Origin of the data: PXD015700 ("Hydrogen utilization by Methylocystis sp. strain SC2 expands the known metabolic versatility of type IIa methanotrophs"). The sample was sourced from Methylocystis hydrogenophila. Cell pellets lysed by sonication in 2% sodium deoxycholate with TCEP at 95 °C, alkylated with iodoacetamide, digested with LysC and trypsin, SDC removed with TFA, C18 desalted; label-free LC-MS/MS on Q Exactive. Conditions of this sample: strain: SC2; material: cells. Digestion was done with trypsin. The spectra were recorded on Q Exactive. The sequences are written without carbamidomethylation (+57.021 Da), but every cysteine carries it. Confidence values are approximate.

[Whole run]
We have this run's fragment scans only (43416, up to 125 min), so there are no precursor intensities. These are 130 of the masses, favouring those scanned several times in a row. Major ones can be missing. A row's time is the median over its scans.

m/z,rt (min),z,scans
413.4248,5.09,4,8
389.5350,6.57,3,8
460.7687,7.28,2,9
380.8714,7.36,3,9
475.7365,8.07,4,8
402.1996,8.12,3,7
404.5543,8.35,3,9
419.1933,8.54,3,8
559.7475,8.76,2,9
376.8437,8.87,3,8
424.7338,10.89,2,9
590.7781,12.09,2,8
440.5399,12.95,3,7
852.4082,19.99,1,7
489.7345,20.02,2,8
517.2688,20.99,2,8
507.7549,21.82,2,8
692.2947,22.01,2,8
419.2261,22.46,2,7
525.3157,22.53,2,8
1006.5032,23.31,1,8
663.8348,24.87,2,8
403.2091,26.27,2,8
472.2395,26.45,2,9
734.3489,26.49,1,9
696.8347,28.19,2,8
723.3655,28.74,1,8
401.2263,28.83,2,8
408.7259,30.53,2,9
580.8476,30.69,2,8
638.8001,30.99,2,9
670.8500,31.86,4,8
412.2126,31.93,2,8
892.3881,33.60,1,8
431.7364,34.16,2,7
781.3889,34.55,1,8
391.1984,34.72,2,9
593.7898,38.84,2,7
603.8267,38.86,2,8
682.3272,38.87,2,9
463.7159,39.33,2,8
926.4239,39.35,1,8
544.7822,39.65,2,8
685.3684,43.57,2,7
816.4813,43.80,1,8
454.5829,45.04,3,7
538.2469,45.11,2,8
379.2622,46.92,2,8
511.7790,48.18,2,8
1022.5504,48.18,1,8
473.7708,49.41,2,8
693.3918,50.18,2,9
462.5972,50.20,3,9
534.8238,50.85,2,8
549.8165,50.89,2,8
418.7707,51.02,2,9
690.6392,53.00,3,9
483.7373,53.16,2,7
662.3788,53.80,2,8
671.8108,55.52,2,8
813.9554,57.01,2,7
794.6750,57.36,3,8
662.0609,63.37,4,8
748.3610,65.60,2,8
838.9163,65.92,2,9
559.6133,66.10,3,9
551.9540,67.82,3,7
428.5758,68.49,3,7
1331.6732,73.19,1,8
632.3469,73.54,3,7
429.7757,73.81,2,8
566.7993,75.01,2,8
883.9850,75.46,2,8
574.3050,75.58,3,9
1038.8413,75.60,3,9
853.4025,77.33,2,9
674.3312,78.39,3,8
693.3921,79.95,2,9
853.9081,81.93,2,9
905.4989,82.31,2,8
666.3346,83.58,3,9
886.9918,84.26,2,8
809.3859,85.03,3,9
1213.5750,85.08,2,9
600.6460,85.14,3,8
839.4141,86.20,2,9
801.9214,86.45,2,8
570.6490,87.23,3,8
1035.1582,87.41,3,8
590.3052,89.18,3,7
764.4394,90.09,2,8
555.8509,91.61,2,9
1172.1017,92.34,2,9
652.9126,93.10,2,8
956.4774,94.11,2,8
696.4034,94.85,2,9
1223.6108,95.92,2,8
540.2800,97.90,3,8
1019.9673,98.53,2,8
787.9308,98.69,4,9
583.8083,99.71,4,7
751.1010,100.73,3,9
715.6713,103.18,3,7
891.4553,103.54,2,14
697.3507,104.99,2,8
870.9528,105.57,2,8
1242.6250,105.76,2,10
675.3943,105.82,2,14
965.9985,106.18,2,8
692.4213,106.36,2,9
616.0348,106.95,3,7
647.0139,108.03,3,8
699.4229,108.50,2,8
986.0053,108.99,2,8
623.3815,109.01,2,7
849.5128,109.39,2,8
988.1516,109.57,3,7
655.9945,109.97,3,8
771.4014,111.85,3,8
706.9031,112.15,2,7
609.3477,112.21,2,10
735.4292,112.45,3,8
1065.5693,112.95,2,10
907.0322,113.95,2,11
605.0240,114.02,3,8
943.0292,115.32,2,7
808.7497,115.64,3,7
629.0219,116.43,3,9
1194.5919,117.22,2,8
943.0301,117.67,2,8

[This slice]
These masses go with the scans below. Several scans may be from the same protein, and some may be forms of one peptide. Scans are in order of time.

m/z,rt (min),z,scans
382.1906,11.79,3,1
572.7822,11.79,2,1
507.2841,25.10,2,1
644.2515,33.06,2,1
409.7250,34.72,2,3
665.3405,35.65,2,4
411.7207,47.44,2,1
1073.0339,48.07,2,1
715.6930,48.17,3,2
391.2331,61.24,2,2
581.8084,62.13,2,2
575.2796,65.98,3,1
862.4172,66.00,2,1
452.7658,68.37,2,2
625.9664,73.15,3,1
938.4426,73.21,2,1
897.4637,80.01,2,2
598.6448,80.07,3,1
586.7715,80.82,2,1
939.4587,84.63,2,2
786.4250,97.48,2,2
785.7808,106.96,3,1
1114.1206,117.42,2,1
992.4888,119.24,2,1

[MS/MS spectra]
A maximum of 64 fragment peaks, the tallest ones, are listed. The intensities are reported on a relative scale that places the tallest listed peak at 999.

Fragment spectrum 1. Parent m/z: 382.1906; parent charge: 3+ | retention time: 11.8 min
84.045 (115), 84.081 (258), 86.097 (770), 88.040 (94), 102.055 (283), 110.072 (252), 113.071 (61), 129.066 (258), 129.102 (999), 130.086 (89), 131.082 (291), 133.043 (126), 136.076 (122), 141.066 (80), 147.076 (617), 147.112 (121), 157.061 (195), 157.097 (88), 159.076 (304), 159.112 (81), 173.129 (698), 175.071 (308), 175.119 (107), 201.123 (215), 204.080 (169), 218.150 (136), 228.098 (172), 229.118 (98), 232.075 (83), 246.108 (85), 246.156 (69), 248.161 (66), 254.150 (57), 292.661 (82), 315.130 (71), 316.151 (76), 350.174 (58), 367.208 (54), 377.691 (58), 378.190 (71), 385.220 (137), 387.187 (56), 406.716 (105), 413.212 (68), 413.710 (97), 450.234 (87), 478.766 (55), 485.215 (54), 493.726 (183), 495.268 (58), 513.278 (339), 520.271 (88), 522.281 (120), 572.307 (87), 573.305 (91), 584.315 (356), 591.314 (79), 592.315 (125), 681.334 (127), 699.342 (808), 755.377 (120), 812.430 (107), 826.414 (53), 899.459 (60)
Candidate: SSASIDAGAHTK
Estimated probability: 99%
Protein: SulP family inorganic anion transporter (EHO51_11990, A0A3G8M878, Methylocystis rosea)
What each peak is:
147.112: y1
248.161: y2
385.220: y3
513.278: y5
584.315: y6
292.661: y6^2
699.342: y7
350.174: y7^2
812.430: y8
406.716: y8^2
899.459: y9
450.234: y9^2
175.071: b2
246.108: b3
129.102: y1-H2O
130.086: y1-NH3
367.208: y3-H2O
495.268: y5-H2O
681.334: y7-H2O
157.061: b2-H2O
228.098: b3-H2O
315.130: b4-H2O
147.076: a2
129.066: internal-AG
131.082: internal-SA-CO
141.066: internal-SA-H2O
159.076: internal-SA
173.129: internal-SI-CO
201.123: internal-SI
229.118: internal-ID
316.151: internal-SID
387.187: internal-ASID
84.081: K-NH3 immonium
86.097: L/I immonium
88.040: D immonium
110.072: H immonium

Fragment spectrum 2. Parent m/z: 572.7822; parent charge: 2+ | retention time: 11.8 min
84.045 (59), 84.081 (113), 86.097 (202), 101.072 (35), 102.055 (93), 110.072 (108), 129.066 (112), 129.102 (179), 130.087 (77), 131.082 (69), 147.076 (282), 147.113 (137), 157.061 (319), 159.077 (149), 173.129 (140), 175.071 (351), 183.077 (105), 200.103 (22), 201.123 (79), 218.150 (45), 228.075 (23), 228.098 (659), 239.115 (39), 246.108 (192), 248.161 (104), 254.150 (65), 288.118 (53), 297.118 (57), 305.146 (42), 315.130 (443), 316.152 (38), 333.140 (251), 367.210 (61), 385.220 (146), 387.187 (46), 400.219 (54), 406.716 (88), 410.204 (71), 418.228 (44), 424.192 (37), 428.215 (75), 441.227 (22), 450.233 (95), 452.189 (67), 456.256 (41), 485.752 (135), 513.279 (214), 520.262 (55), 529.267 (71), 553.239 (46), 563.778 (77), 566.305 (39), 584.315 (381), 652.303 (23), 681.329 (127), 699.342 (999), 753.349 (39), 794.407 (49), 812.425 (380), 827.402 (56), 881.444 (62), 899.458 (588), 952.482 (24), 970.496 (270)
Same neutral mass as scan 1, at another charge and at about the same time. The peaks in common include scan 1's y3, y5, y6, y7, y8, y8^2, y9 and y9^2.
Candidate: SSASIDAGAHTK
Estimated probability: 99%
Protein: SulP family inorganic anion transporter (EHO51_11990, A0A3G8M878, Methylocystis rosea)
What each peak is:
147.113: y1
248.161: y2
385.220: y3
456.256: y4
513.279: y5
584.315: y6
699.342: y7
812.425: y8
406.716: y8^2
899.458: y9
450.233: y9^2
970.496: y10
485.752: y10^2
529.267: y11^2
175.071: b2
246.108: b3
333.140: b4
129.102: y1-H2O
130.087: y1-NH3
367.210: y3-H2O
566.305: y6-H2O
681.329: y7-H2O
881.444: y9-H2O
441.227: y9-H2O^2
952.482: y10-H2O
520.262: y11-H2O^2
157.061: b2-H2O
228.098: b3-H2O
315.130: b4-H2O
428.215: b5-H2O
147.076: a2
305.146: a4
563.778: parent-H2O^2
101.072: internal-AG-CO
129.066: internal-AG
131.082: internal-SA-CO
159.077: internal-SA
173.129: internal-SI-CO
200.103: internal-AGA
201.123: internal-SI
239.115: internal-HT
316.152: internal-SID
387.187: internal-ASID
84.081: K-NH3 immonium
86.097: L/I immonium
110.072: H immonium

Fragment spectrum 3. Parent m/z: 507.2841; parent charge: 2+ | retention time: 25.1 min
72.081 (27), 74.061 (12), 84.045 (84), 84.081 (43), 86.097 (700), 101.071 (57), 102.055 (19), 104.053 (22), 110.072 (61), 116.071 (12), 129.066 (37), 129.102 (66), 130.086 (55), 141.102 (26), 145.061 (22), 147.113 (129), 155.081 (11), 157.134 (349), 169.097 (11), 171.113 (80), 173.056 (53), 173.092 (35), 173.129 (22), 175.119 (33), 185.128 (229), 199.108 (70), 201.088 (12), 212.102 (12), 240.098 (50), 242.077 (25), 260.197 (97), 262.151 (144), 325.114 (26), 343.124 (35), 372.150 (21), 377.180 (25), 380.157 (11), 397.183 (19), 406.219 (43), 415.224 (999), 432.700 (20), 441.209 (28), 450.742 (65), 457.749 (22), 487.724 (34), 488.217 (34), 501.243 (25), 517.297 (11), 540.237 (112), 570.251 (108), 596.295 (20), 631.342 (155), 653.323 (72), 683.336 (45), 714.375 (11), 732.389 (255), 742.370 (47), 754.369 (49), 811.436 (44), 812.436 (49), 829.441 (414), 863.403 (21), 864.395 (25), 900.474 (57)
Candidate: IAPTNQELK
Estimated probability: 99%
Protein: SulP family inorganic anion transporter (EHO51_11990, A0A3G8M878, Methylocystis rosea)
What each peak is:
147.113: y1
260.197: y2
517.297: y4
631.342: y5
732.389: y6
829.441: y7
415.224: y7^2
900.474: y8
450.742: y8^2
185.128: b2
754.369: b7
129.102: y1-H2O
130.086: y1-NH3
714.375: y6-H2O
811.436: y7-H2O
406.219: y7-H2O^2
157.134: a2
141.102: internal-AP-CO
169.097: internal-AP
171.113: internal-PT-CO
199.108: internal-PT
372.150: internal-NQE
441.209: internal-PTNQ
570.251: internal-PTNQE
683.336: internal-PTNQEL
74.061: T immonium
84.045: E-H2O immonium
84.081: K-NH3 immonium
86.097: L/I immonium
101.071: Q immonium
102.055: E immonium

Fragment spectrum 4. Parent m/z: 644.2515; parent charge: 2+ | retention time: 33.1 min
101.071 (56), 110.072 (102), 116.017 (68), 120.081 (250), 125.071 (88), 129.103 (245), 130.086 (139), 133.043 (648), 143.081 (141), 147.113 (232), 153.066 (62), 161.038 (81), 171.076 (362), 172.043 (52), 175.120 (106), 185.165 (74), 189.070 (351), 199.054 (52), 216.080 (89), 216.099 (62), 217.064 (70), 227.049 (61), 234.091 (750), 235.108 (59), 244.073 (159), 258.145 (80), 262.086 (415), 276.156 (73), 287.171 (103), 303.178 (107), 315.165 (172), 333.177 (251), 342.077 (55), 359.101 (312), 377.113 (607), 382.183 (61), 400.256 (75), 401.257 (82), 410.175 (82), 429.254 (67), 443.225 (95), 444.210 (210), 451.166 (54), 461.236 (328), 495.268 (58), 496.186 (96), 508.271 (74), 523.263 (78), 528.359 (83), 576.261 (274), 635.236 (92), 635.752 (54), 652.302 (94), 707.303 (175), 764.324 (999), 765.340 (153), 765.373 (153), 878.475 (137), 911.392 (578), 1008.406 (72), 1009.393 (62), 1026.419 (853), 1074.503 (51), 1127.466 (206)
Candidate: CTDFGMDQGEK
Estimated probability: 99%
Protein: Acyl-CoA carboxylase subunit beta (F7D13_14025, A0ABX6EM98, Methylocystis rosea)
What each peak is:
147.113: y1
276.156: y2
333.177: y3
461.236: y4
576.261: y5
707.303: y6
764.324: y7
911.392: y8
1026.419: y9
1127.466: y10
262.086: b2
377.113: b3
129.103: y1-H2O
130.086: y1-NH3
258.145: y2-H2O
315.165: y3-H2O
443.225: y4-H2O
444.210: y4-NH3
1008.406: y9-H2O
1009.393: y9-NH3
244.073: b2-H2O
359.101: b3-H2O
133.043: a1
234.091: a2
189.070: internal-GM
451.166: internal-DFGM
101.071: Q immonium
120.081: F immonium

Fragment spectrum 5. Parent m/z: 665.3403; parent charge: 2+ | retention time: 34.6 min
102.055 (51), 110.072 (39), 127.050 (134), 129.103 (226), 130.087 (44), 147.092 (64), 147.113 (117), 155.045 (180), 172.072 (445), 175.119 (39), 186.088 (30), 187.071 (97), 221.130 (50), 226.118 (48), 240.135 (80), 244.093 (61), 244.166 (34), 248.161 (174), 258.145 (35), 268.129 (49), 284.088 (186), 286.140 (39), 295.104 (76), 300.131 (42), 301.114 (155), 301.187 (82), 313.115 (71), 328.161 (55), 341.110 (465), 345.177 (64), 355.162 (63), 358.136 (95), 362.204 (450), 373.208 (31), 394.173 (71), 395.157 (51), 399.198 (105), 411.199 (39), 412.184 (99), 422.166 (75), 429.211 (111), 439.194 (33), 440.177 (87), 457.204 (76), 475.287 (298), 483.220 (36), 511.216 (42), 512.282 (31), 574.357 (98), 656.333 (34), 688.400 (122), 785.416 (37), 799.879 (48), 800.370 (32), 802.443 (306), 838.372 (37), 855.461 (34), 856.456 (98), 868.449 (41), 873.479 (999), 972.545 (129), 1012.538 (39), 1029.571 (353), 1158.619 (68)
Candidate: GNEGVANNVINTK
Estimated probability: 99%
Protein: PBP domain-containing protein (LMG27198_48470, A0A9W6LUI8, Methylocystis echinoides)
What each peak is:
147.113: y1
248.161: y2
362.204: y3
475.287: y4
574.357: y5
688.400: y6
802.443: y7
873.479: y8
972.545: y9
1029.571: y10
1158.619: y11
172.072: b2
301.114: b3
358.136: b4
457.204: b5
129.103: y1-H2O
130.087: y1-NH3
345.177: y3-NH3
785.416: y7-NH3
855.461: y8-H2O
856.456: y8-NH3
1012.538: y10-NH3
155.045: b2-NH3
284.088: b3-NH3
341.110: b4-NH3
439.194: b5-H2O
440.177: b5-NH3
511.216: b6-NH3
838.372: b9-NH3
429.211: a5
656.333: parent-H2O^2
186.088: internal-AN
187.071: internal-EG
244.093: internal-NE
268.129: internal-EGV-H2O
286.140: internal-EGV
300.131: internal-ANN
328.161: internal-NNV
399.198: internal-VANN
102.055: E immonium

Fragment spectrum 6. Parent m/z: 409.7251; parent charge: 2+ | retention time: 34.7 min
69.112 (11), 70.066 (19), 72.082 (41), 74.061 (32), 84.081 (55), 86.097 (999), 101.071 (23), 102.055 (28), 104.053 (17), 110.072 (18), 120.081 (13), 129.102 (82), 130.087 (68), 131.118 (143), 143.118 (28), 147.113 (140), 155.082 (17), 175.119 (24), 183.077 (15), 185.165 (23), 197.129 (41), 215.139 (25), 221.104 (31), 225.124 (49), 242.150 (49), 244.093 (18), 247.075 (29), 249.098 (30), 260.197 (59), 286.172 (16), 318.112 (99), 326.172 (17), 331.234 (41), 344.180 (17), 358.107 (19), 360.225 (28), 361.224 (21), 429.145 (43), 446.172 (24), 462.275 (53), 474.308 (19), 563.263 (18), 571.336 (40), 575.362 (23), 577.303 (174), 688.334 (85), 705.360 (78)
Candidate: LQDMALK
Estimated probability: 99%
Protein: Acyl-CoA carboxylase subunit beta (F7D13_14025, A0ABX6EM98, Methylocystis rosea)
What each peak is:
147.113: y1
260.197: y2
331.234: y3
462.275: y4
577.303: y5
705.360: y6
242.150: b2
129.102: y1-H2O
130.087: y1-NH3
688.334: y6-NH3
344.180: y6-H2O^2
225.124: b2-NH3
244.093: internal-QD
247.075: internal-DM
318.112: internal-DMA
446.172: internal-QDMA
84.081: K-NH3 immonium
86.097: L/I immonium
101.071: Q immonium
104.053: M immonium

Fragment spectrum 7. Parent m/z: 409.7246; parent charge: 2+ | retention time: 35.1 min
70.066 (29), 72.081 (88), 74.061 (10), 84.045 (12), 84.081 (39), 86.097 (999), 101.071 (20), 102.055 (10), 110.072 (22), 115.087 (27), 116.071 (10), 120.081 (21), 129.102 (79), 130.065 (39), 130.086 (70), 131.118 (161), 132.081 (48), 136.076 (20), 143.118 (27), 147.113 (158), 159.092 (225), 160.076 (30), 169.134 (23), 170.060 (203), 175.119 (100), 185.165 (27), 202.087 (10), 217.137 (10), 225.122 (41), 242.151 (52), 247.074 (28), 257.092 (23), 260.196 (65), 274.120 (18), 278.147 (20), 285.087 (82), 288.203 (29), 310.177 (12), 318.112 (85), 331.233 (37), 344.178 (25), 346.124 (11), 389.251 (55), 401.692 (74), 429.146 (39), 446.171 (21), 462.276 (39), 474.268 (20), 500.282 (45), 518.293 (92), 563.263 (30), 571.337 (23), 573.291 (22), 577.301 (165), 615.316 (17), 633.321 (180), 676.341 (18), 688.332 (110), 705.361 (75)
Same precursor as scan 6 and at about the same time. Shared peaks include scan 6's b2, y1, y2, y3, y4, y5 and y6.
Candidate: LQDMALK
Estimated probability: 99%
Protein: Acyl-CoA carboxylase subunit beta (F7D13_14025, A0ABX6EM98, Methylocystis rosea)
What each peak is:
147.113: y1
260.196: y2
331.233: y3
462.276: y4
577.301: y5
705.361: y6
242.151: b2
129.102: y1-H2O
130.086: y1-NH3
688.332: y6-NH3
344.178: y6-H2O^2
225.122: b2-NH3
247.074: internal-DM
318.112: internal-DMA
446.171: internal-QDMA
84.045: Q-NH3 immonium
84.081: K-NH3 immonium
86.097: L/I immonium
101.071: Q immonium

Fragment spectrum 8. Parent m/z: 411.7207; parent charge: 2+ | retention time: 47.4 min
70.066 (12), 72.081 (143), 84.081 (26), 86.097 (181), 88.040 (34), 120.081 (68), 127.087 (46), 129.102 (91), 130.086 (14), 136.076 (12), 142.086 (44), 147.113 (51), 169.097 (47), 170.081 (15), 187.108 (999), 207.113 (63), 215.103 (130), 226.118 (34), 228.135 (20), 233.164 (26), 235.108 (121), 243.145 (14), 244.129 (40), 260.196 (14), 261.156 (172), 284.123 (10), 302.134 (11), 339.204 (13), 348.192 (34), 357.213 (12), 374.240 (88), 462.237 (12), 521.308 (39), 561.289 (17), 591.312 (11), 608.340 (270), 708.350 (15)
Candidate: DVSFLNK
Estimated probability: 99%
Protein: SulP family inorganic anion transporter (EHO51_11990, A0A3G8M878, Methylocystis rosea)
What each peak is:
147.113: y1
261.156: y2
374.240: y3
521.308: y4
608.340: y5
215.103: b2
302.134: b3
129.102: y1-H2O
130.086: y1-NH3
243.145: y2-H2O
244.129: y2-NH3
357.213: y3-NH3
591.312: y5-NH3
284.123: b3-H2O
88.040: a1
187.108: a2
207.113: internal-SF-CO
228.135: internal-LN
235.108: internal-SF
348.192: internal-SFL
462.237: internal-SFLN
72.081: V immonium
84.081: K-NH3 immonium
86.097: L/I immonium
120.081: F immonium

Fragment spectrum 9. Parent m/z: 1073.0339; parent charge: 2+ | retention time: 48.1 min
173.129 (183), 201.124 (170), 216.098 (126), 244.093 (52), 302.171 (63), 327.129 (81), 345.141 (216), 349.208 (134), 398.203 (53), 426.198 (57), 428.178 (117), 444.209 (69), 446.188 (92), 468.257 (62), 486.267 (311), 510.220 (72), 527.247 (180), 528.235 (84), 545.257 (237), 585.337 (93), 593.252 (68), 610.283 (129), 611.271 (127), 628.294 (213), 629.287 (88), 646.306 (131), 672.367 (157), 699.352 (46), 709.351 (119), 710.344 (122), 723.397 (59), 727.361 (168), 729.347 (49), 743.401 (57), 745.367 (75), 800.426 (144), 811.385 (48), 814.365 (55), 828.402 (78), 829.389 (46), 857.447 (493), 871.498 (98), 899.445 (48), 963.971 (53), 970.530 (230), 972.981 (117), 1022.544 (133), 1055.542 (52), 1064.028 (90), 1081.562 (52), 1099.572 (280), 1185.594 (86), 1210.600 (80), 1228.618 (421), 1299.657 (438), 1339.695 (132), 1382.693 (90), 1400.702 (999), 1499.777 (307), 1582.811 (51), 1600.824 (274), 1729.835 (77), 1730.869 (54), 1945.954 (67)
Candidate: TVTNETVTAEELGGASVHTTK
Estimated probability: 99%
Protein: Acyl-CoA carboxylase subunit beta (F7D13_14025, A0ABX6EM98, Methylocystis rosea)
What each peak is:
349.208: y3
486.267: y4
585.337: y5
672.367: y6
743.401: y7
800.426: y8
857.447: y9
970.530: y10
1099.572: y11
1228.618: y12
1299.657: y13
1400.702: y14
1499.777: y15
1600.824: y16
972.981: y19^2
201.124: b2
302.171: b3
545.257: b5
646.306: b6
745.367: b7
468.257: y4-H2O
1081.562: y11-H2O
1210.600: y12-H2O
1382.693: y14-H2O
1582.811: y16-H2O
963.971: y19-H2O^2
398.203: b4-H2O
527.247: b5-H2O
528.235: b5-NH3
628.294: b6-H2O
727.361: b7-H2O
828.402: b8-H2O
829.389: b8-NH3
899.445: b9-H2O
173.129: a2
1064.028: parent-H2O^2
216.098: internal-TN
244.093: internal-NE
327.129: internal-TNE-H2O
345.141: internal-TNE
444.209: internal-VTNE
446.188: internal-TNET

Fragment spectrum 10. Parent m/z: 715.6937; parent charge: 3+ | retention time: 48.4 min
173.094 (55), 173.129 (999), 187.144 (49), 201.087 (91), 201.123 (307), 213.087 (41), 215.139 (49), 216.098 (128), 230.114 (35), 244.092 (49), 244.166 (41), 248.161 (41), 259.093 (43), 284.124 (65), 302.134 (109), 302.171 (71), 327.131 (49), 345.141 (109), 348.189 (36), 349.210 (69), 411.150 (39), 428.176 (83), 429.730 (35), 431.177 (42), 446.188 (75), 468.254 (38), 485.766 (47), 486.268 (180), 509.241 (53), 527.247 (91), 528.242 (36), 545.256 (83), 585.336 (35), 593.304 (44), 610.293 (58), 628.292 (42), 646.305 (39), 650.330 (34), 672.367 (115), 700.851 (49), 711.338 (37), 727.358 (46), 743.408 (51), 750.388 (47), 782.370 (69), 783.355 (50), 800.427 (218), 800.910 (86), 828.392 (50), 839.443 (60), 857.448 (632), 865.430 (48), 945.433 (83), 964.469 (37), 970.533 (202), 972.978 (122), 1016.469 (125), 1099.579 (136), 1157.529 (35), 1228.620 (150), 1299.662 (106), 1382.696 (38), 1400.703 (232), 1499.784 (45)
Same neutral mass as scan 9, in a different charge state and at about the same time. Shared peaks include scan 9's y9, y10, y11, y12, y13, y14, y15 and y19^2.
Candidate: TVTNETVTAEELGGASVHTTK
Estimated probability: 99%
Protein: Acyl-CoA carboxylase subunit beta (F7D13_14025, A0ABX6EM98, Methylocystis rosea)
What each peak is:
248.161: y2
349.210: y3
486.268: y4
585.336: y5
672.367: y6
743.408: y7
800.427: y8
857.448: y9
970.533: y10
485.766: y10^2
1099.579: y11
1228.620: y12
1299.662: y13
650.330: y13^2
1400.703: y14
700.851: y14^2
1499.784: y15
750.388: y15^2
800.910: y16^2
865.430: y17^2
972.978: y19^2
201.123: b2
302.171: b3
545.256: b5
646.305: b6
468.254: y4-H2O
839.443: y9-H2O
1382.696: y14-H2O
964.469: y19-NH3^2
527.247: b5-H2O
628.292: b6-H2O
727.358: b7-H2O
1157.529: b11-H2O
173.129: a2
173.094: internal-TA
201.087: internal-AE
216.098: internal-TN
244.092: internal-NE
259.093: internal-EE
284.124: internal-TAE-H2O
302.134: internal-TAE
327.131: internal-TNE-H2O
345.141: internal-TNE
431.177: internal-TAEE
446.188: internal-TNET

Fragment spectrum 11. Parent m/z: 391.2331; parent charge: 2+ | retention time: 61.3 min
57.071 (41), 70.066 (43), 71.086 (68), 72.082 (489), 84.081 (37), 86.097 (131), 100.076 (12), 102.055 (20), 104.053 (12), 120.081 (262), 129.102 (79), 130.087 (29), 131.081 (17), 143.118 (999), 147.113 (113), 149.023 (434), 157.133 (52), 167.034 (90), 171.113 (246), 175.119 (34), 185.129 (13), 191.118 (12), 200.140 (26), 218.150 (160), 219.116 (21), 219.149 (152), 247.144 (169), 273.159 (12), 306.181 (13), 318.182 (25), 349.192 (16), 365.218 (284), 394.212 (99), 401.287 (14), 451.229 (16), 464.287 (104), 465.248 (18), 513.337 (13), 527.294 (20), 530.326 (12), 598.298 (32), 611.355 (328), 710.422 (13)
Candidate: AVFVFAK
Estimated probability: 95%
Protein: Acyl-CoA carboxylase subunit beta (F7D13_14025, A0ABX6EM98, Methylocystis rosea)
What each peak is:
147.113: y1
218.150: y2
365.218: y3
464.287: y4
611.355: y5
306.181: y5^2
710.422: y6
171.113: b2
318.182: b3
129.102: y1-H2O
130.087: y1-NH3
200.140: y2-H2O
143.118: a2
219.149: internal-VF-CO
247.144: internal-VF
394.212: internal-FVF
465.248: internal-FVFA
72.082: V immonium
84.081: K-NH3 immonium
120.081: F immonium

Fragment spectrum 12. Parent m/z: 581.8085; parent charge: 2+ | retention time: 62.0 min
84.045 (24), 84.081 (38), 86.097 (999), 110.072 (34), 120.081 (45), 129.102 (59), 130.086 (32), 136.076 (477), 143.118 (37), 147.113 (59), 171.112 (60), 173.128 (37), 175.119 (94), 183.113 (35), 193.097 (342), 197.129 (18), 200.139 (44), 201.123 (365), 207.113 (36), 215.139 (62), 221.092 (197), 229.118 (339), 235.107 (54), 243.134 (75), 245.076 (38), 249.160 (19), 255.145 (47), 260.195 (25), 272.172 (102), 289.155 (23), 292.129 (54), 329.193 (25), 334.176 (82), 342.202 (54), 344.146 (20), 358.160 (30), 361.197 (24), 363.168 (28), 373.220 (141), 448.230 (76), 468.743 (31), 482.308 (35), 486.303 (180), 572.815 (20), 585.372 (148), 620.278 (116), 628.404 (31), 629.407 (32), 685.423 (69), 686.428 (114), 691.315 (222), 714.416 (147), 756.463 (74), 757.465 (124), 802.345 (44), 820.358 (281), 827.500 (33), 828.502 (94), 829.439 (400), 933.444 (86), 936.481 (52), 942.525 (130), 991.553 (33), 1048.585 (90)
Candidate: GYIDEVITPR
Estimated probability: 99%
Protein: Acyl-CoA carboxylase subunit beta (F7D13_14025, A0ABX6EM98, Methylocystis rosea)
What each peak is:
175.119: y1
272.172: y2
373.220: y3
486.303: y4
585.372: y5
714.416: y6
829.439: y7
942.525: y8
221.092: b2
334.176: b3
255.145: y2-NH3
193.097: a2
197.129: internal-IT-H2O
215.139: internal-IT
245.076: internal-DE
344.146: internal-DEV
358.160: internal-IDE
84.045: E-H2O immonium
86.097: L/I immonium
136.076: Y immonium
Likely co-fragmented peptide: DLIEAGDSWR [z=2] - b2 229.118, b3 342.202, y2 361.197, y3 448.230, y5 620.278, y6 691.315, y7 820.358, y8 933.444

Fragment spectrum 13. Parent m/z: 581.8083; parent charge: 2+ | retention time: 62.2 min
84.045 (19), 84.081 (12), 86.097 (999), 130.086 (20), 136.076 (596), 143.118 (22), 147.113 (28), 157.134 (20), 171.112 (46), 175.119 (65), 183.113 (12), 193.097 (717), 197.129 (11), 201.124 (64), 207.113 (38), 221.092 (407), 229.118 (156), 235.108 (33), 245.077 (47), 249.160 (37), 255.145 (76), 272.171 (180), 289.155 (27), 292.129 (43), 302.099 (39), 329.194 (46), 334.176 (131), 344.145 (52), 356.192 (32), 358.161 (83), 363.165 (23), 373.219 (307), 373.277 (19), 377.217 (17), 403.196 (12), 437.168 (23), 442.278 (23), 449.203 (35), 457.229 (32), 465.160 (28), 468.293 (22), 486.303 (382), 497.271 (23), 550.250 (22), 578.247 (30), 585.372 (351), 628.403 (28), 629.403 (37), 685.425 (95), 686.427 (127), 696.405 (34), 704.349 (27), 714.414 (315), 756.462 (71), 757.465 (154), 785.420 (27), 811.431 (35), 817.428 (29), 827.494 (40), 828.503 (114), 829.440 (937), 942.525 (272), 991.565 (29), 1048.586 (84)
The same precursor as scan 12 and at about the same time. Shared peaks include scan 12's y1, y2, y3, y4, y5, y6, y7 and y8.
Candidate: GYIDEVITPR
Estimated probability: 99%
Protein: Acyl-CoA carboxylase subunit beta (F7D13_14025, A0ABX6EM98, Methylocystis rosea)
What each peak is:
175.119: y1
272.171: y2
373.219: y3
486.303: y4
585.372: y5
714.414: y6
829.440: y7
942.525: y8
221.092: b2
334.176: b3
449.203: b4
578.247: b5
255.145: y2-NH3
356.192: y3-NH3
468.293: y4-H2O
696.405: y6-H2O
811.431: y7-H2O
193.097: a2
550.250: a5
201.124: internal-ID-CO
229.118: internal-ID
245.077: internal-DE
344.145: internal-DEV
358.161: internal-IDE
457.229: internal-IDEV
84.045: E-H2O immonium
86.097: L/I immonium
136.076: Y immonium
Likely co-fragmented peptide: IGYAAGPSALIK [z=2] - y1 147.113, b2 171.112, y6 628.403, y7 685.425, y8 756.462, y9 827.494

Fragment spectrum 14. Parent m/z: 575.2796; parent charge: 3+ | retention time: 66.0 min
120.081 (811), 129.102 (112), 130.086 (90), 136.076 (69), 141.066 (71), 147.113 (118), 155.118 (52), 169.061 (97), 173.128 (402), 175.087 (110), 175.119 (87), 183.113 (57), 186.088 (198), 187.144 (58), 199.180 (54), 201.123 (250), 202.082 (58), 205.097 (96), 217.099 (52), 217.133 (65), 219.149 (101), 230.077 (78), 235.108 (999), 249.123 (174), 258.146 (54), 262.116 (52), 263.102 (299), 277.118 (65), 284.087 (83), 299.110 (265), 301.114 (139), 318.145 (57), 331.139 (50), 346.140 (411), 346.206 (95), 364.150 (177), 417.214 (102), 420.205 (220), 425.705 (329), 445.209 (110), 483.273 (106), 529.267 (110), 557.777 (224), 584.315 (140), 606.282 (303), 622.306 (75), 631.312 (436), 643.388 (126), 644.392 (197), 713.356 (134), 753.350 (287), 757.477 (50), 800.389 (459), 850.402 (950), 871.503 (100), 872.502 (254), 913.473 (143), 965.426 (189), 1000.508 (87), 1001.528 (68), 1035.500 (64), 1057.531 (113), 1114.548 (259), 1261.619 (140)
Candidate: DFTVFGGSLSETHAQK
Estimated probability: 99%
Protein: Acyl-CoA carboxylase subunit beta (F7D13_14025, A0ABX6EM98, Methylocystis rosea)
What each peak is:
147.113: y1
346.206: y3
584.315: y5
713.356: y6
800.389: y7
913.473: y8
1000.508: y9
1057.531: y10
529.267: y10^2
1114.548: y11
557.777: y11^2
1261.619: y12
631.312: y12^2
263.102: b2
364.150: b3
129.102: y1-H2O
130.086: y1-NH3
258.146: y2-NH3
622.306: y12-H2O^2
346.140: b3-H2O
445.209: b4-H2O
235.108: a2
173.128: internal-TV-CO
183.113: internal-TV-H2O
201.123: internal-TV
202.082: internal-GGS
205.097: internal-FG
249.123: internal-FT
262.116: internal-FGG
120.081: F immonium

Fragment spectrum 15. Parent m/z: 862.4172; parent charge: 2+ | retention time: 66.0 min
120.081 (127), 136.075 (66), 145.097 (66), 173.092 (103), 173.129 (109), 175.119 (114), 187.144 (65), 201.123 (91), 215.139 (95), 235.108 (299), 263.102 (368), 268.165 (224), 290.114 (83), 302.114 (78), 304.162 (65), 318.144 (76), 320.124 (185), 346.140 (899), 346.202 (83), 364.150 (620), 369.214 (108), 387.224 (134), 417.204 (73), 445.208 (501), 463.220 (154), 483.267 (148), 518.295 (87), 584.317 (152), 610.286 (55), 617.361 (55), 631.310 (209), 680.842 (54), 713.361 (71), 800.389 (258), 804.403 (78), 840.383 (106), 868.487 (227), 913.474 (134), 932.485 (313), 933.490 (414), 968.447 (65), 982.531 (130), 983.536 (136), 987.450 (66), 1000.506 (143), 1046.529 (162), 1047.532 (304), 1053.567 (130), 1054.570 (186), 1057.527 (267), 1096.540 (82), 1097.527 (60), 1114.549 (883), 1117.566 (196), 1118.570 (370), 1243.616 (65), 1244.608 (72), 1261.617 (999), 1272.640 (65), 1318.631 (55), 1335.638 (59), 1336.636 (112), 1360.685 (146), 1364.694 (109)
The same neutral mass as scan 14, in a different charge state and at about the same time. Shared peaks include scan 14's y6, y7, y8, y9, y10, y11, y12 and y12^2.
Candidate: DFTVFGGSLSETHAQK
Estimated probability: 99%
Protein: Acyl-CoA carboxylase subunit beta (F7D13_14025, A0ABX6EM98, Methylocystis rosea)
What each peak is:
483.267: y4
584.317: y5
713.361: y6
800.389: y7
913.474: y8
1000.506: y9
1057.527: y10
1114.549: y11
1261.617: y12
631.310: y12^2
1360.685: y13
680.842: y13^2
263.102: b2
364.150: b3
463.220: b4
610.286: b5
1096.540: y11-H2O
1097.527: y11-NH3
1243.616: y12-H2O
346.140: b3-H2O
445.208: b4-H2O
235.108: a2
173.129: internal-TV-CO
201.123: internal-TV
120.081: F immonium

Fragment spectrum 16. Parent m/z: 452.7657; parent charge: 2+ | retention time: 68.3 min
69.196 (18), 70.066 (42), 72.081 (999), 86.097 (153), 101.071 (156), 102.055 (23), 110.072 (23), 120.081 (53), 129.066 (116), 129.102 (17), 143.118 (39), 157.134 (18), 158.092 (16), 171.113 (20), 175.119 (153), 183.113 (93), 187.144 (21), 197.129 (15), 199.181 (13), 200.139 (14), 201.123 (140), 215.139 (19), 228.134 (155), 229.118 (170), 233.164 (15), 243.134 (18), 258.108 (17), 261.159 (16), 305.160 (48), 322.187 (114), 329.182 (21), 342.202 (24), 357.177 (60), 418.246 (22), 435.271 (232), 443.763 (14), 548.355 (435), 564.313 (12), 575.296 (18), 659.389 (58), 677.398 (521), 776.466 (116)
Candidate: GAVEIIFR
Estimated probability: 99%
Protein: Acyl-CoA carboxylase subunit beta (F7D13_14025, A0ABX6EM98, Methylocystis rosea)
What each peak is:
175.119: y1
322.187: y2
435.271: y3
548.355: y4
677.398: y5
776.466: y6
129.066: b2
228.134: b3
357.177: b4
158.092: y1-NH3
305.160: y2-NH3
418.246: y3-NH3
659.389: y5-H2O
101.071: a2
200.139: a3
329.182: a4
443.763: parent-H2O^2
143.118: internal-AV-CO
171.113: internal-AV
201.123: internal-VE-CO
215.139: internal-EI-CO
229.118: internal-VE
233.164: internal-IF-CO
243.134: internal-EI
261.159: internal-IF
342.202: internal-VEI
72.081: V immonium
86.097: L/I immonium
102.055: E immonium
120.081: F immonium

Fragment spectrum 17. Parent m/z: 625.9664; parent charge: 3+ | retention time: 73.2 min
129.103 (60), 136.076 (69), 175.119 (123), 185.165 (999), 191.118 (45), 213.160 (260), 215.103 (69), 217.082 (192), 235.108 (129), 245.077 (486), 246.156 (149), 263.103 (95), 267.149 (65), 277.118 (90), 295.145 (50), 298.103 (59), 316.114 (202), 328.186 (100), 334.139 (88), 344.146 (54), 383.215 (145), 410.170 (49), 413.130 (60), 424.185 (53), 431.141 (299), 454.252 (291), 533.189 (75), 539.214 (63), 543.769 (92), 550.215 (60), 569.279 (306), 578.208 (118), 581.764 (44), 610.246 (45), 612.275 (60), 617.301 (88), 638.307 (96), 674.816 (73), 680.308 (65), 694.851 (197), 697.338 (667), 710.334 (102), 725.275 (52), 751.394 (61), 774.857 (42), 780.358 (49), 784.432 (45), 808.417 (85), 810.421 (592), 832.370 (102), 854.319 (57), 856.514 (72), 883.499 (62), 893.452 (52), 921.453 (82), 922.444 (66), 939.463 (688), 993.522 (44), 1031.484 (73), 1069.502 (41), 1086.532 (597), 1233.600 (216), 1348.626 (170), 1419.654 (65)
Candidate: IVDEADFFEIQDAHAR
Estimated probability: 99%
Protein: Acyl-CoA carboxylase subunit beta (F7D13_14025, A0ABX6EM98, Methylocystis rosea)
What each peak is:
175.119: y1
246.156: y2
383.215: y3
454.252: y4
569.279: y5
697.338: y6
810.421: y7
939.463: y8
1086.532: y9
543.769: y9^2
1233.600: y10
617.301: y10^2
1348.626: y11
674.816: y11^2
1419.654: y12
710.334: y12^2
774.857: y13^2
832.370: y14^2
213.160: b2
328.186: b3
680.308: y6-NH3
921.453: y8-H2O
922.444: y8-NH3
1069.502: y9-NH3
185.165: a2
215.103: internal-VD
217.082: internal-DE-CO
235.108: internal-DF-CO
245.077: internal-DE
263.103: internal-DF
267.149: internal-FF-CO
277.118: internal-FE
295.145: internal-FF
298.103: internal-DEA-H2O
316.114: internal-DEA
334.139: internal-ADF
344.146: internal-VDE
410.170: internal-DFF
424.185: internal-FFE
431.141: internal-DEAD
539.214: internal-DFFE

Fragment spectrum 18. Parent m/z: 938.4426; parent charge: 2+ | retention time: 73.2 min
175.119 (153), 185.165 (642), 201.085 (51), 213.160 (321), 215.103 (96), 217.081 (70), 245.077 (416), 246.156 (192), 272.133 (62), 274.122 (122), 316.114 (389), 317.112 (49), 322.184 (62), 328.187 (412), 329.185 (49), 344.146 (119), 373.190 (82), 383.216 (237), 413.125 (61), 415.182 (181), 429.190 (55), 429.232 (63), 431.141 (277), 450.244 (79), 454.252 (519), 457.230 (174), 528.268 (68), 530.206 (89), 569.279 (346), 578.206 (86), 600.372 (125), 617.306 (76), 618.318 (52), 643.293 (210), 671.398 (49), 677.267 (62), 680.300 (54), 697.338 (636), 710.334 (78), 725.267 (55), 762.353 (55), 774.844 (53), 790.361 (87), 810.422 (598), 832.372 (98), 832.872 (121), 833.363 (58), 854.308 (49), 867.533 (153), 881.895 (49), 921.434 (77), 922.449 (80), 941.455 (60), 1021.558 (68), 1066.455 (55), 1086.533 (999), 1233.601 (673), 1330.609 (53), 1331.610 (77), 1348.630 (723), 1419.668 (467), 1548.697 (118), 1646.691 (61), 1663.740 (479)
The same neutral mass as scan 17, in a different charge state and at about the same time. The peaks in common include scan 17's y7, y9, y10, y10^2, y11, y12, y12^2 and y14^2.
Candidate: IVDEADFFEIQDAHAR
Estimated probability: 99%
Protein: Acyl-CoA carboxylase subunit beta (F7D13_14025, A0ABX6EM98, Methylocystis rosea)
What each peak is:
175.119: y1
246.156: y2
383.216: y3
454.252: y4
569.279: y5
697.338: y6
810.422: y7
1086.533: y9
1233.601: y10
617.306: y10^2
1348.630: y11
1419.668: y12
710.334: y12^2
1548.697: y13
1663.740: y14
832.372: y14^2
213.160: b2
328.187: b3
457.230: b4
528.268: b5
643.293: b6
790.361: b7
1330.609: y11-H2O
1331.610: y11-NH3
185.165: a2
429.232: a4
201.085: internal-EA
215.103: internal-VD
217.081: internal-DE-CO
245.077: internal-DE
316.114: internal-DEA
344.146: internal-VDE
415.182: internal-VDEA
431.141: internal-DEAD
832.872: y14^2+i

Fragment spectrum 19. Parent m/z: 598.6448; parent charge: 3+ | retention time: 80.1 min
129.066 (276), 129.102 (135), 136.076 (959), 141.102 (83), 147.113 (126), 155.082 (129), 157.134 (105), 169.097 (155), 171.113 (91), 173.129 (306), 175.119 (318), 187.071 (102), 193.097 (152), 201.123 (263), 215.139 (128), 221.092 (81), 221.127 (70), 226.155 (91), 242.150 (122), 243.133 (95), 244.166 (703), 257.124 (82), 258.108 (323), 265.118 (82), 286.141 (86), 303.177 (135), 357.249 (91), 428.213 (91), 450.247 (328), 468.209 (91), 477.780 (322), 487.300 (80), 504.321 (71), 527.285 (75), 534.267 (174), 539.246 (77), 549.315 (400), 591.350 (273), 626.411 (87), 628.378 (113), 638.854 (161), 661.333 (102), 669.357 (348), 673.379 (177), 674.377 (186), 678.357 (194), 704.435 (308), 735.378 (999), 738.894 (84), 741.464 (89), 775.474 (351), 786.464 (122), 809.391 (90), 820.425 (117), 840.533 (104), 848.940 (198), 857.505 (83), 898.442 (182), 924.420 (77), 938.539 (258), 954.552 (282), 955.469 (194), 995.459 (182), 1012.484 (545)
Candidate: IQEGVAALGGYGEVFQR
Estimated probability: 99%
Protein: Acyl-CoA carboxylase subunit beta (F7D13_14025, A0ABX6EM98, Methylocystis rosea)
What each peak is:
175.119: y1
303.177: y2
450.247: y3
549.315: y4
678.357: y5
735.378: y6
898.442: y7
955.469: y8
1012.484: y9
242.150: b2
428.213: b4
527.285: b5
669.357: b7
661.333: y5-NH3
995.459: y9-NH3
171.113: internal-VA
187.071: internal-EG
193.097: internal-GY-CO
221.092: internal-GY
286.141: internal-EGV
136.076: Y immonium
Likely co-fragmented peptide: GAEYAISFLPK [z=2] - b2 129.066, y1 147.113, y2 244.166, b3 258.108, y3 357.249, y4 504.321, y5 591.350, y6 704.435, y7 775.474, y8 938.539

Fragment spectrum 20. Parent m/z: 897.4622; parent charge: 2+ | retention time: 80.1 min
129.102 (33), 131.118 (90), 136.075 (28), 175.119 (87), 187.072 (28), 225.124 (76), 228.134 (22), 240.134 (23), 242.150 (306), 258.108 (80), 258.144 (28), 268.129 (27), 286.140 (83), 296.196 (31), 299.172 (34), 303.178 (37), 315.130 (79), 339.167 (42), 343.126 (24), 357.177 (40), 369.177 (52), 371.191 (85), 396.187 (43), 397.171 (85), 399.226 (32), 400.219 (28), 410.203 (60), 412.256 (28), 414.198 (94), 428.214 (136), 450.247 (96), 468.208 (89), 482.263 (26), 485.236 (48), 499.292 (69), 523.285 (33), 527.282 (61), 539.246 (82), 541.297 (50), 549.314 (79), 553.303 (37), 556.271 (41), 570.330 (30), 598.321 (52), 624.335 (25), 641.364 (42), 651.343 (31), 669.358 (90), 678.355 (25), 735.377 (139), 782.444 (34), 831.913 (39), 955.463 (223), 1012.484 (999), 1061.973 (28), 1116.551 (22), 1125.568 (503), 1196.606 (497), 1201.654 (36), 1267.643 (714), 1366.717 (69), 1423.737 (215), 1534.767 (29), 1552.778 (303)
The same neutral mass as scan 19, in a different charge state and at about the same time. Shared peaks include scan 19's y1, y2, y3, y4, y5, y6, y8 and y9.
Candidate: IQEGVAALGGYGEVFQR
Estimated probability: 99%
Protein: Acyl-CoA carboxylase subunit beta (F7D13_14025, A0ABX6EM98, Methylocystis rosea)
What each peak is:
175.119: y1
303.178: y2
450.247: y3
549.314: y4
678.355: y5
735.377: y6
955.463: y8
1012.484: y9
1125.568: y10
1196.606: y11
1267.643: y12
1366.717: y13
1423.737: y14
1552.778: y15
242.150: b2
371.191: b3
428.214: b4
527.282: b5
598.321: b6
669.358: b7
782.444: b8
1534.767: y15-H2O
831.913: y16-H2O^2
225.124: b2-NH3
410.203: b4-H2O
651.343: b7-H2O
400.219: a4
641.364: a7
187.072: internal-EG
228.134: internal-GVA
258.108: internal-QE
268.129: internal-EGV-H2O
286.140: internal-EGV
299.172: internal-GVAA
315.130: internal-QEG
357.177: internal-EGVA
414.198: internal-QEGV
136.075: Y immonium

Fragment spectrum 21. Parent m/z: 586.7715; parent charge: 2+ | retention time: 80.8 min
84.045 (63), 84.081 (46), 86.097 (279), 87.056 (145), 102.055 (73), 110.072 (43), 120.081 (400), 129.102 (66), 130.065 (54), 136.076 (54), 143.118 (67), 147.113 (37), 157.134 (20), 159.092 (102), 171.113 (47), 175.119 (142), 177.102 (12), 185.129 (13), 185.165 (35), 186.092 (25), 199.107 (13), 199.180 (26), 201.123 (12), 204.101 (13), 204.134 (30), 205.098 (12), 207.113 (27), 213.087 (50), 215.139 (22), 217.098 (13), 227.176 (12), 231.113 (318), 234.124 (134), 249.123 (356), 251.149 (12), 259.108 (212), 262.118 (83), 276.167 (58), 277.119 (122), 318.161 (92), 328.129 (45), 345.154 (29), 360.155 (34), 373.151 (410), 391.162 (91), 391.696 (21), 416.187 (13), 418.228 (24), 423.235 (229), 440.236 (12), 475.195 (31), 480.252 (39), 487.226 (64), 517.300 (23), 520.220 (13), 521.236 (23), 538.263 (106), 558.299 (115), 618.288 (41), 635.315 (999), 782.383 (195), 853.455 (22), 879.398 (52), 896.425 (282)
Candidate: EFNFPDFTR
Estimated probability: 99%
Protein: SulP family inorganic anion transporter (EHO51_11990, A0A3G8M878, Methylocystis rosea)
What each peak is:
175.119: y1
276.167: y2
423.235: y3
538.263: y4
635.315: y5
318.161: y5^2
782.383: y6
391.696: y6^2
896.425: y7
277.119: b2
391.162: b3
521.236: y4-NH3
618.288: y5-NH3
879.398: y7-NH3
259.108: b2-H2O
373.151: b3-H2O
520.220: b4-H2O
102.055: a1
249.123: a2
213.087: internal-PD
234.124: internal-FN-CO
262.118: internal-FN
360.155: internal-FPD
84.045: E-H2O immonium
87.056: N immonium
120.081: F immonium

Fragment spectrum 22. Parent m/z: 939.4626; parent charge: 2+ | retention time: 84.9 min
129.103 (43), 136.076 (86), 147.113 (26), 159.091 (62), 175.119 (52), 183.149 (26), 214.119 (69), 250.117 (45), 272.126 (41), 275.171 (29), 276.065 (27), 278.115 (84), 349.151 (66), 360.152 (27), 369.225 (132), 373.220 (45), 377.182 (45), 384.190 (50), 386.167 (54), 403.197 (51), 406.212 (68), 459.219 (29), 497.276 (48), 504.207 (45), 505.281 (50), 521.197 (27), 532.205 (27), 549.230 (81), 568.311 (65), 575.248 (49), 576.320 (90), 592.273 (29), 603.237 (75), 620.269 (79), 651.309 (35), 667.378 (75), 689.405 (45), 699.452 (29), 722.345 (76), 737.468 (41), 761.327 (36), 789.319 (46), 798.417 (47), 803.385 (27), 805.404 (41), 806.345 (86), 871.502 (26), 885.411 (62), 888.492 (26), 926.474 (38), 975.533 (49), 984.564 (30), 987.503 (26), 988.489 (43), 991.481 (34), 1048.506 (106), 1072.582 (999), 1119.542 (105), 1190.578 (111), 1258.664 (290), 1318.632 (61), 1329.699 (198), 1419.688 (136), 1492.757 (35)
Candidate: GDVNYAWPSAQIAVMGAK
Estimated probability: 99%
Protein: Acyl-CoA carboxylase subunit beta (F7D13_14025, A0ABX6EM98, Methylocystis rosea)
What each peak is:
147.113: y1
275.171: y3
406.212: y4
505.281: y5
576.320: y6
689.405: y7
888.492: y9
975.533: y10
1072.582: y11
1258.664: y12
1329.699: y13
1492.757: y14
272.126: b3
386.167: b4
549.230: b5
620.269: b6
806.345: b7
129.103: y1-H2O
532.205: b5-NH3
603.237: b6-NH3
789.319: b7-NH3
592.273: a6
214.119: internal-VN
250.117: internal-NY-CO
278.115: internal-NY
349.151: internal-NYA
377.182: internal-VNY
384.190: internal-PSAQ
497.276: internal-PSAQI
568.311: internal-PSAQIA
136.076: Y immonium
159.091: W immonium

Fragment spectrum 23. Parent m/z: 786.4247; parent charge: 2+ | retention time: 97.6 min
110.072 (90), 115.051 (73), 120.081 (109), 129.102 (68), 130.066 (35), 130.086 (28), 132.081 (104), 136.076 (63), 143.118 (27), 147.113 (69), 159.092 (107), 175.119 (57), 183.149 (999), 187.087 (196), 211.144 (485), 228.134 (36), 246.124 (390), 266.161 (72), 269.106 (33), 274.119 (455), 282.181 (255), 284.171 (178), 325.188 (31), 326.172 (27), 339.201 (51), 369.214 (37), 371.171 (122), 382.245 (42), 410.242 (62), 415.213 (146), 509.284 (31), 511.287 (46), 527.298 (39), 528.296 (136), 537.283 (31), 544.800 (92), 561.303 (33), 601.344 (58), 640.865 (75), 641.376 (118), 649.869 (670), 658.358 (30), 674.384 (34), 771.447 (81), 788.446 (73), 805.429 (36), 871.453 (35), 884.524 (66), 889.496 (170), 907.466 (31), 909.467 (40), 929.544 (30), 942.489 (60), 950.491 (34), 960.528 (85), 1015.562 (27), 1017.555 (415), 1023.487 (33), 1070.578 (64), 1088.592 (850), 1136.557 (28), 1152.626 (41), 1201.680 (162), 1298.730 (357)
Candidate: AW(ox)PIAGATFILMHK
Estimated probability: 75%
Protein: PBP domain-containing protein (LMG27198_48470, A0A9W6LUI8, Methylocystis echinoides), if the peptide is right
What each peak is:
147.113: y1
284.171: y2
415.213: y3
528.296: y4
641.376: y5
788.446: y6
889.496: y7
960.528: y8
1017.555: y9
509.284: y9^2
1088.592: y10
544.800: y10^2
1201.680: y11
601.344: y11^2
1298.730: y12
649.869: y12^2
274.119: b2
371.171: b3
129.102: y1-H2O
130.086: y1-NH3
266.161: y2-H2O
1070.578: y10-H2O
640.865: y12-H2O^2
537.283: b5-H2O
246.124: a2
183.149: internal-PI-CO
211.144: internal-PI
269.106: internal-MH
282.181: internal-PIA
339.201: internal-PIAG
410.242: internal-PIAGA
511.287: internal-PIAGAT
110.072: H immonium
120.081: F immonium
159.092: W immonium

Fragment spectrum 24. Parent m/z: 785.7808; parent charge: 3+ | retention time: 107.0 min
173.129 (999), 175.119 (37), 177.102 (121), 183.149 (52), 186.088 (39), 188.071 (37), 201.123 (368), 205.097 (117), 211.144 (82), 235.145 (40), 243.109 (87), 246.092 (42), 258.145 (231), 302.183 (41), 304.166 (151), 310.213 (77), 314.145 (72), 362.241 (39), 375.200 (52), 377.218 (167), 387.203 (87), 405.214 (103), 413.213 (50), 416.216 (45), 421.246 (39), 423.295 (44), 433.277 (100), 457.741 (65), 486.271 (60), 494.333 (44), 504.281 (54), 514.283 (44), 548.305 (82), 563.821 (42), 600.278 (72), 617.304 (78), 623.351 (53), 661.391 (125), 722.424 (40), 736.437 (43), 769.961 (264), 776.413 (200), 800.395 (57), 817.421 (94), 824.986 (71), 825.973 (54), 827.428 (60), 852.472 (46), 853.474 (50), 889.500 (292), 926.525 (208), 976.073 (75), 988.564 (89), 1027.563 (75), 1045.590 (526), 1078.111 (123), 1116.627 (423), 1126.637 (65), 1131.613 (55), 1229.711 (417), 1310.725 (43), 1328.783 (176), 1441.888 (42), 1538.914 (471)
Candidate: TVGFVANQPLVLAGVLDIDASKK
Estimated probability: 99%
Protein: Acyl-CoA carboxylase subunit beta (F7D13_14025, A0ABX6EM98, Methylocystis rosea)
What each peak is:
362.241: y3
433.277: y4
548.305: y5
661.391: y6
776.413: y7
889.500: y8
988.564: y9
1045.590: y10
1116.627: y11
1229.711: y12
1328.783: y13
1538.914: y15
769.961: y15^2
926.525: y18^2
976.073: y19^2
1078.111: y21^2
201.123: b2
258.145: b3
405.214: b4
504.281: b5
817.421: b8
1027.563: b10
1126.637: b11
824.986: y16-H2O^2
387.203: b4-H2O
486.271: b5-H2O
800.395: b8-NH3
173.129: a2
377.218: a4
177.102: internal-GF-CO
183.149: internal-PL-CO
186.088: internal-AN
205.097: internal-GF
211.144: internal-PL
243.109: internal-NQ
304.166: internal-VGF
310.213: internal-PLV
314.145: internal-ANQ
375.200: internal-GFVA
413.213: internal-VANQ
423.295: internal-PLVL
494.333: internal-PLVLA

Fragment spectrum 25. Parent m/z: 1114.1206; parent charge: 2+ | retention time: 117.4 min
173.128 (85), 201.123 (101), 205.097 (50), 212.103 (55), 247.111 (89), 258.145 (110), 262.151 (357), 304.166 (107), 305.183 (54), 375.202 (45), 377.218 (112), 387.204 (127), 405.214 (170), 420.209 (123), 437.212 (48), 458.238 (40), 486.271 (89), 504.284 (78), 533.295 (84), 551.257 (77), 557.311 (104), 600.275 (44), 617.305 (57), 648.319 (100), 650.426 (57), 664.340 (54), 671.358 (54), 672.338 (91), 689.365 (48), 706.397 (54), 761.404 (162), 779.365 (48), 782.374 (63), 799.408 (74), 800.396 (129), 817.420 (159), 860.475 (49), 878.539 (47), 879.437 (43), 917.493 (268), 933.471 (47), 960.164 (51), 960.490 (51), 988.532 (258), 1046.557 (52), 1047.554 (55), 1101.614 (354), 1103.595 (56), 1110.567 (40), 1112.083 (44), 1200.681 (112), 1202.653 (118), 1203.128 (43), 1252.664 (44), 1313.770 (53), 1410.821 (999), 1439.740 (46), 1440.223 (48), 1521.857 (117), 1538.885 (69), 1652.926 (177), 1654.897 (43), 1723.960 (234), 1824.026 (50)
Relative to scan 24, this peptide measures about 128.09 Da lighter. The peaks in common include that scan's b2, b3, b4, b5 and b8. Shifted by that mass: scan 24's y4 to 305.183 (y3 here), y5 to 420.209 (y4 here), y6 to 533.295 (y5 here), y7 to 648.319 (y6 here), y8 to 761.404 (y7 here).
Candidate: TVGFVANQPLVLAGVLDIDASK
Estimated probability: 99%
Protein: Acyl-CoA carboxylase subunit beta (F7D13_14025, A0ABX6EM98, Methylocystis rosea)
What each peak is:
305.183: y3
420.209: y4
533.295: y5
648.319: y6
761.404: y7
860.475: y8
917.493: y9
988.532: y10
1101.614: y11
1200.681: y12
1313.770: y13
1410.821: y14
1538.885: y15
1652.926: y16
1723.960: y17
201.123: b2
258.145: b3
405.214: b4
504.284: b5
689.365: b7
817.420: b8
1521.857: y15-NH3
387.204: b4-H2O
486.271: b5-H2O
557.311: b6-H2O
671.358: b7-H2O
672.338: b7-NH3
799.408: b8-H2O
800.396: b8-NH3
173.128: a2
377.218: a4
205.097: internal-GF
304.166: internal-VGF
375.202: internal-GFVA

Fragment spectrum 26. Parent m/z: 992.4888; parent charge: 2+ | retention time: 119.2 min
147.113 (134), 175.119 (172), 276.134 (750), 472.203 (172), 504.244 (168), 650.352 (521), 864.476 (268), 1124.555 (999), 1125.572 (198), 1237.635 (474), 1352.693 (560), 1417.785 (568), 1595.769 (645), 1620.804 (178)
Candidate: AGFIDQDIMETIQDFIK
Estimated probability: 99%
Protein: SulP family inorganic anion transporter (EHO51_11990, A0A3G8M878, Methylocystis rosea)
What each peak is:
147.113: y1
650.352: y5
864.476: y7
1124.555: y9
1237.635: y10
1352.693: y11
1595.769: y13
276.134: b3
504.244: b5
472.203: internal-IDQD

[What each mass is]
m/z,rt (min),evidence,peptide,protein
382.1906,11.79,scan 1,SSASIDAGAHTK,SulP family inorganic anion transporter (A0A3G8M878)
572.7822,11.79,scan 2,SSASIDAGAHTK,SulP family inorganic anion transporter (A0A3G8M878)
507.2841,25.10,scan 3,IAPTNQELK,SulP family inorganic anion transporter (A0A3G8M878)
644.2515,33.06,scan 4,CTDFGMDQGEK,Acyl-CoA carboxylase subunit beta (A0ABX6EM98)
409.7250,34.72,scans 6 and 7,LQDMALK,Acyl-CoA carboxylase subunit beta (A0ABX6EM98)
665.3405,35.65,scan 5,GNEGVANNVINTK,PBP domain-containing protein (A0A9W6LUI8)
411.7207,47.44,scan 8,DVSFLNK,SulP family inorganic anion transporter (A0A3G8M878)
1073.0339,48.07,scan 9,TVTNETVTAEELGGASVHTTK,Acyl-CoA carboxylase subunit beta (A0ABX6EM98)
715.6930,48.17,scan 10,TVTNETVTAEELGGASVHTTK,Acyl-CoA carboxylase subunit beta (A0ABX6EM98)
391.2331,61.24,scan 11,AVFVFAK,Acyl-CoA carboxylase subunit beta (A0ABX6EM98)
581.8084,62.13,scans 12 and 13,GYIDEVITPR,Acyl-CoA carboxylase subunit beta (A0ABX6EM98)
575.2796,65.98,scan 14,DFTVFGGSLSETHAQK,Acyl-CoA carboxylase subunit beta (A0ABX6EM98)
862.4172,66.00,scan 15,DFTVFGGSLSETHAQK,Acyl-CoA carboxylase subunit beta (A0ABX6EM98)
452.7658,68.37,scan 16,GAVEIIFR,Acyl-CoA carboxylase subunit beta (A0ABX6EM98)
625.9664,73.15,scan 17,IVDEADFFEIQDAHAR,Acyl-CoA carboxylase subunit beta (A0ABX6EM98)
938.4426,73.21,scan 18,IVDEADFFEIQDAHAR,Acyl-CoA carboxylase subunit beta (A0ABX6EM98)
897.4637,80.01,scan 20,IQEGVAALGGYGEVFQR,Acyl-CoA carboxylase subunit beta (A0ABX6EM98)
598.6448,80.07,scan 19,IQEGVAALGGYGEVFQR,Acyl-CoA carboxylase subunit beta (A0ABX6EM98)
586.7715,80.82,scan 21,EFNFPDFTR,SulP family inorganic anion transporter (A0A3G8M878)
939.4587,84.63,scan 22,GDVNYAWPSAQIAVMGAK,Acyl-CoA carboxylase subunit beta (A0ABX6EM98)
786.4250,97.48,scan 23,AW(ox)PIAGATFILMHK (uncertain),"PBP domain-containing protein (A0A9W6LUI8), if the peptide is right"
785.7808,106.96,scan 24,TVGFVANQPLVLAGVLDIDASKK,Acyl-CoA carboxylase subunit beta (A0ABX6EM98)
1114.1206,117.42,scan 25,TVGFVANQPLVLAGVLDIDASK,Acyl-CoA carboxylase subunit beta (A0ABX6EM98)
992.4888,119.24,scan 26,AGFIDQDIMETIQDFIK,SulP family inorganic anion transporter (A0A3G8M878)

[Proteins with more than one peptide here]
- Scans 1, 2, 3, 8, 21 and 26: 5 peptides of SulP family inorganic anion transporter (EHO51_11990, A0A3G8M878, Methylocystis rosea). These scans cover residues 249-257, 294-302, 326-337, 449-455 and 478-494 of its 521 residues.
- Scans 4, 6, 7, 9, 10, 11, 12, 13, 14, 15, 16, 17, 18, 19, 20, 22, 24 and 25: 12 peptides of Acyl-CoA carboxylase subunit beta (F7D13_14025, A0ABX6EM98, Methylocystis rosea). These scans cover residues 59-69, 86-108, 112-118, 134-150, 201-221, 291-306, 319-341, 417-442 and 472-481 of its 511 residues.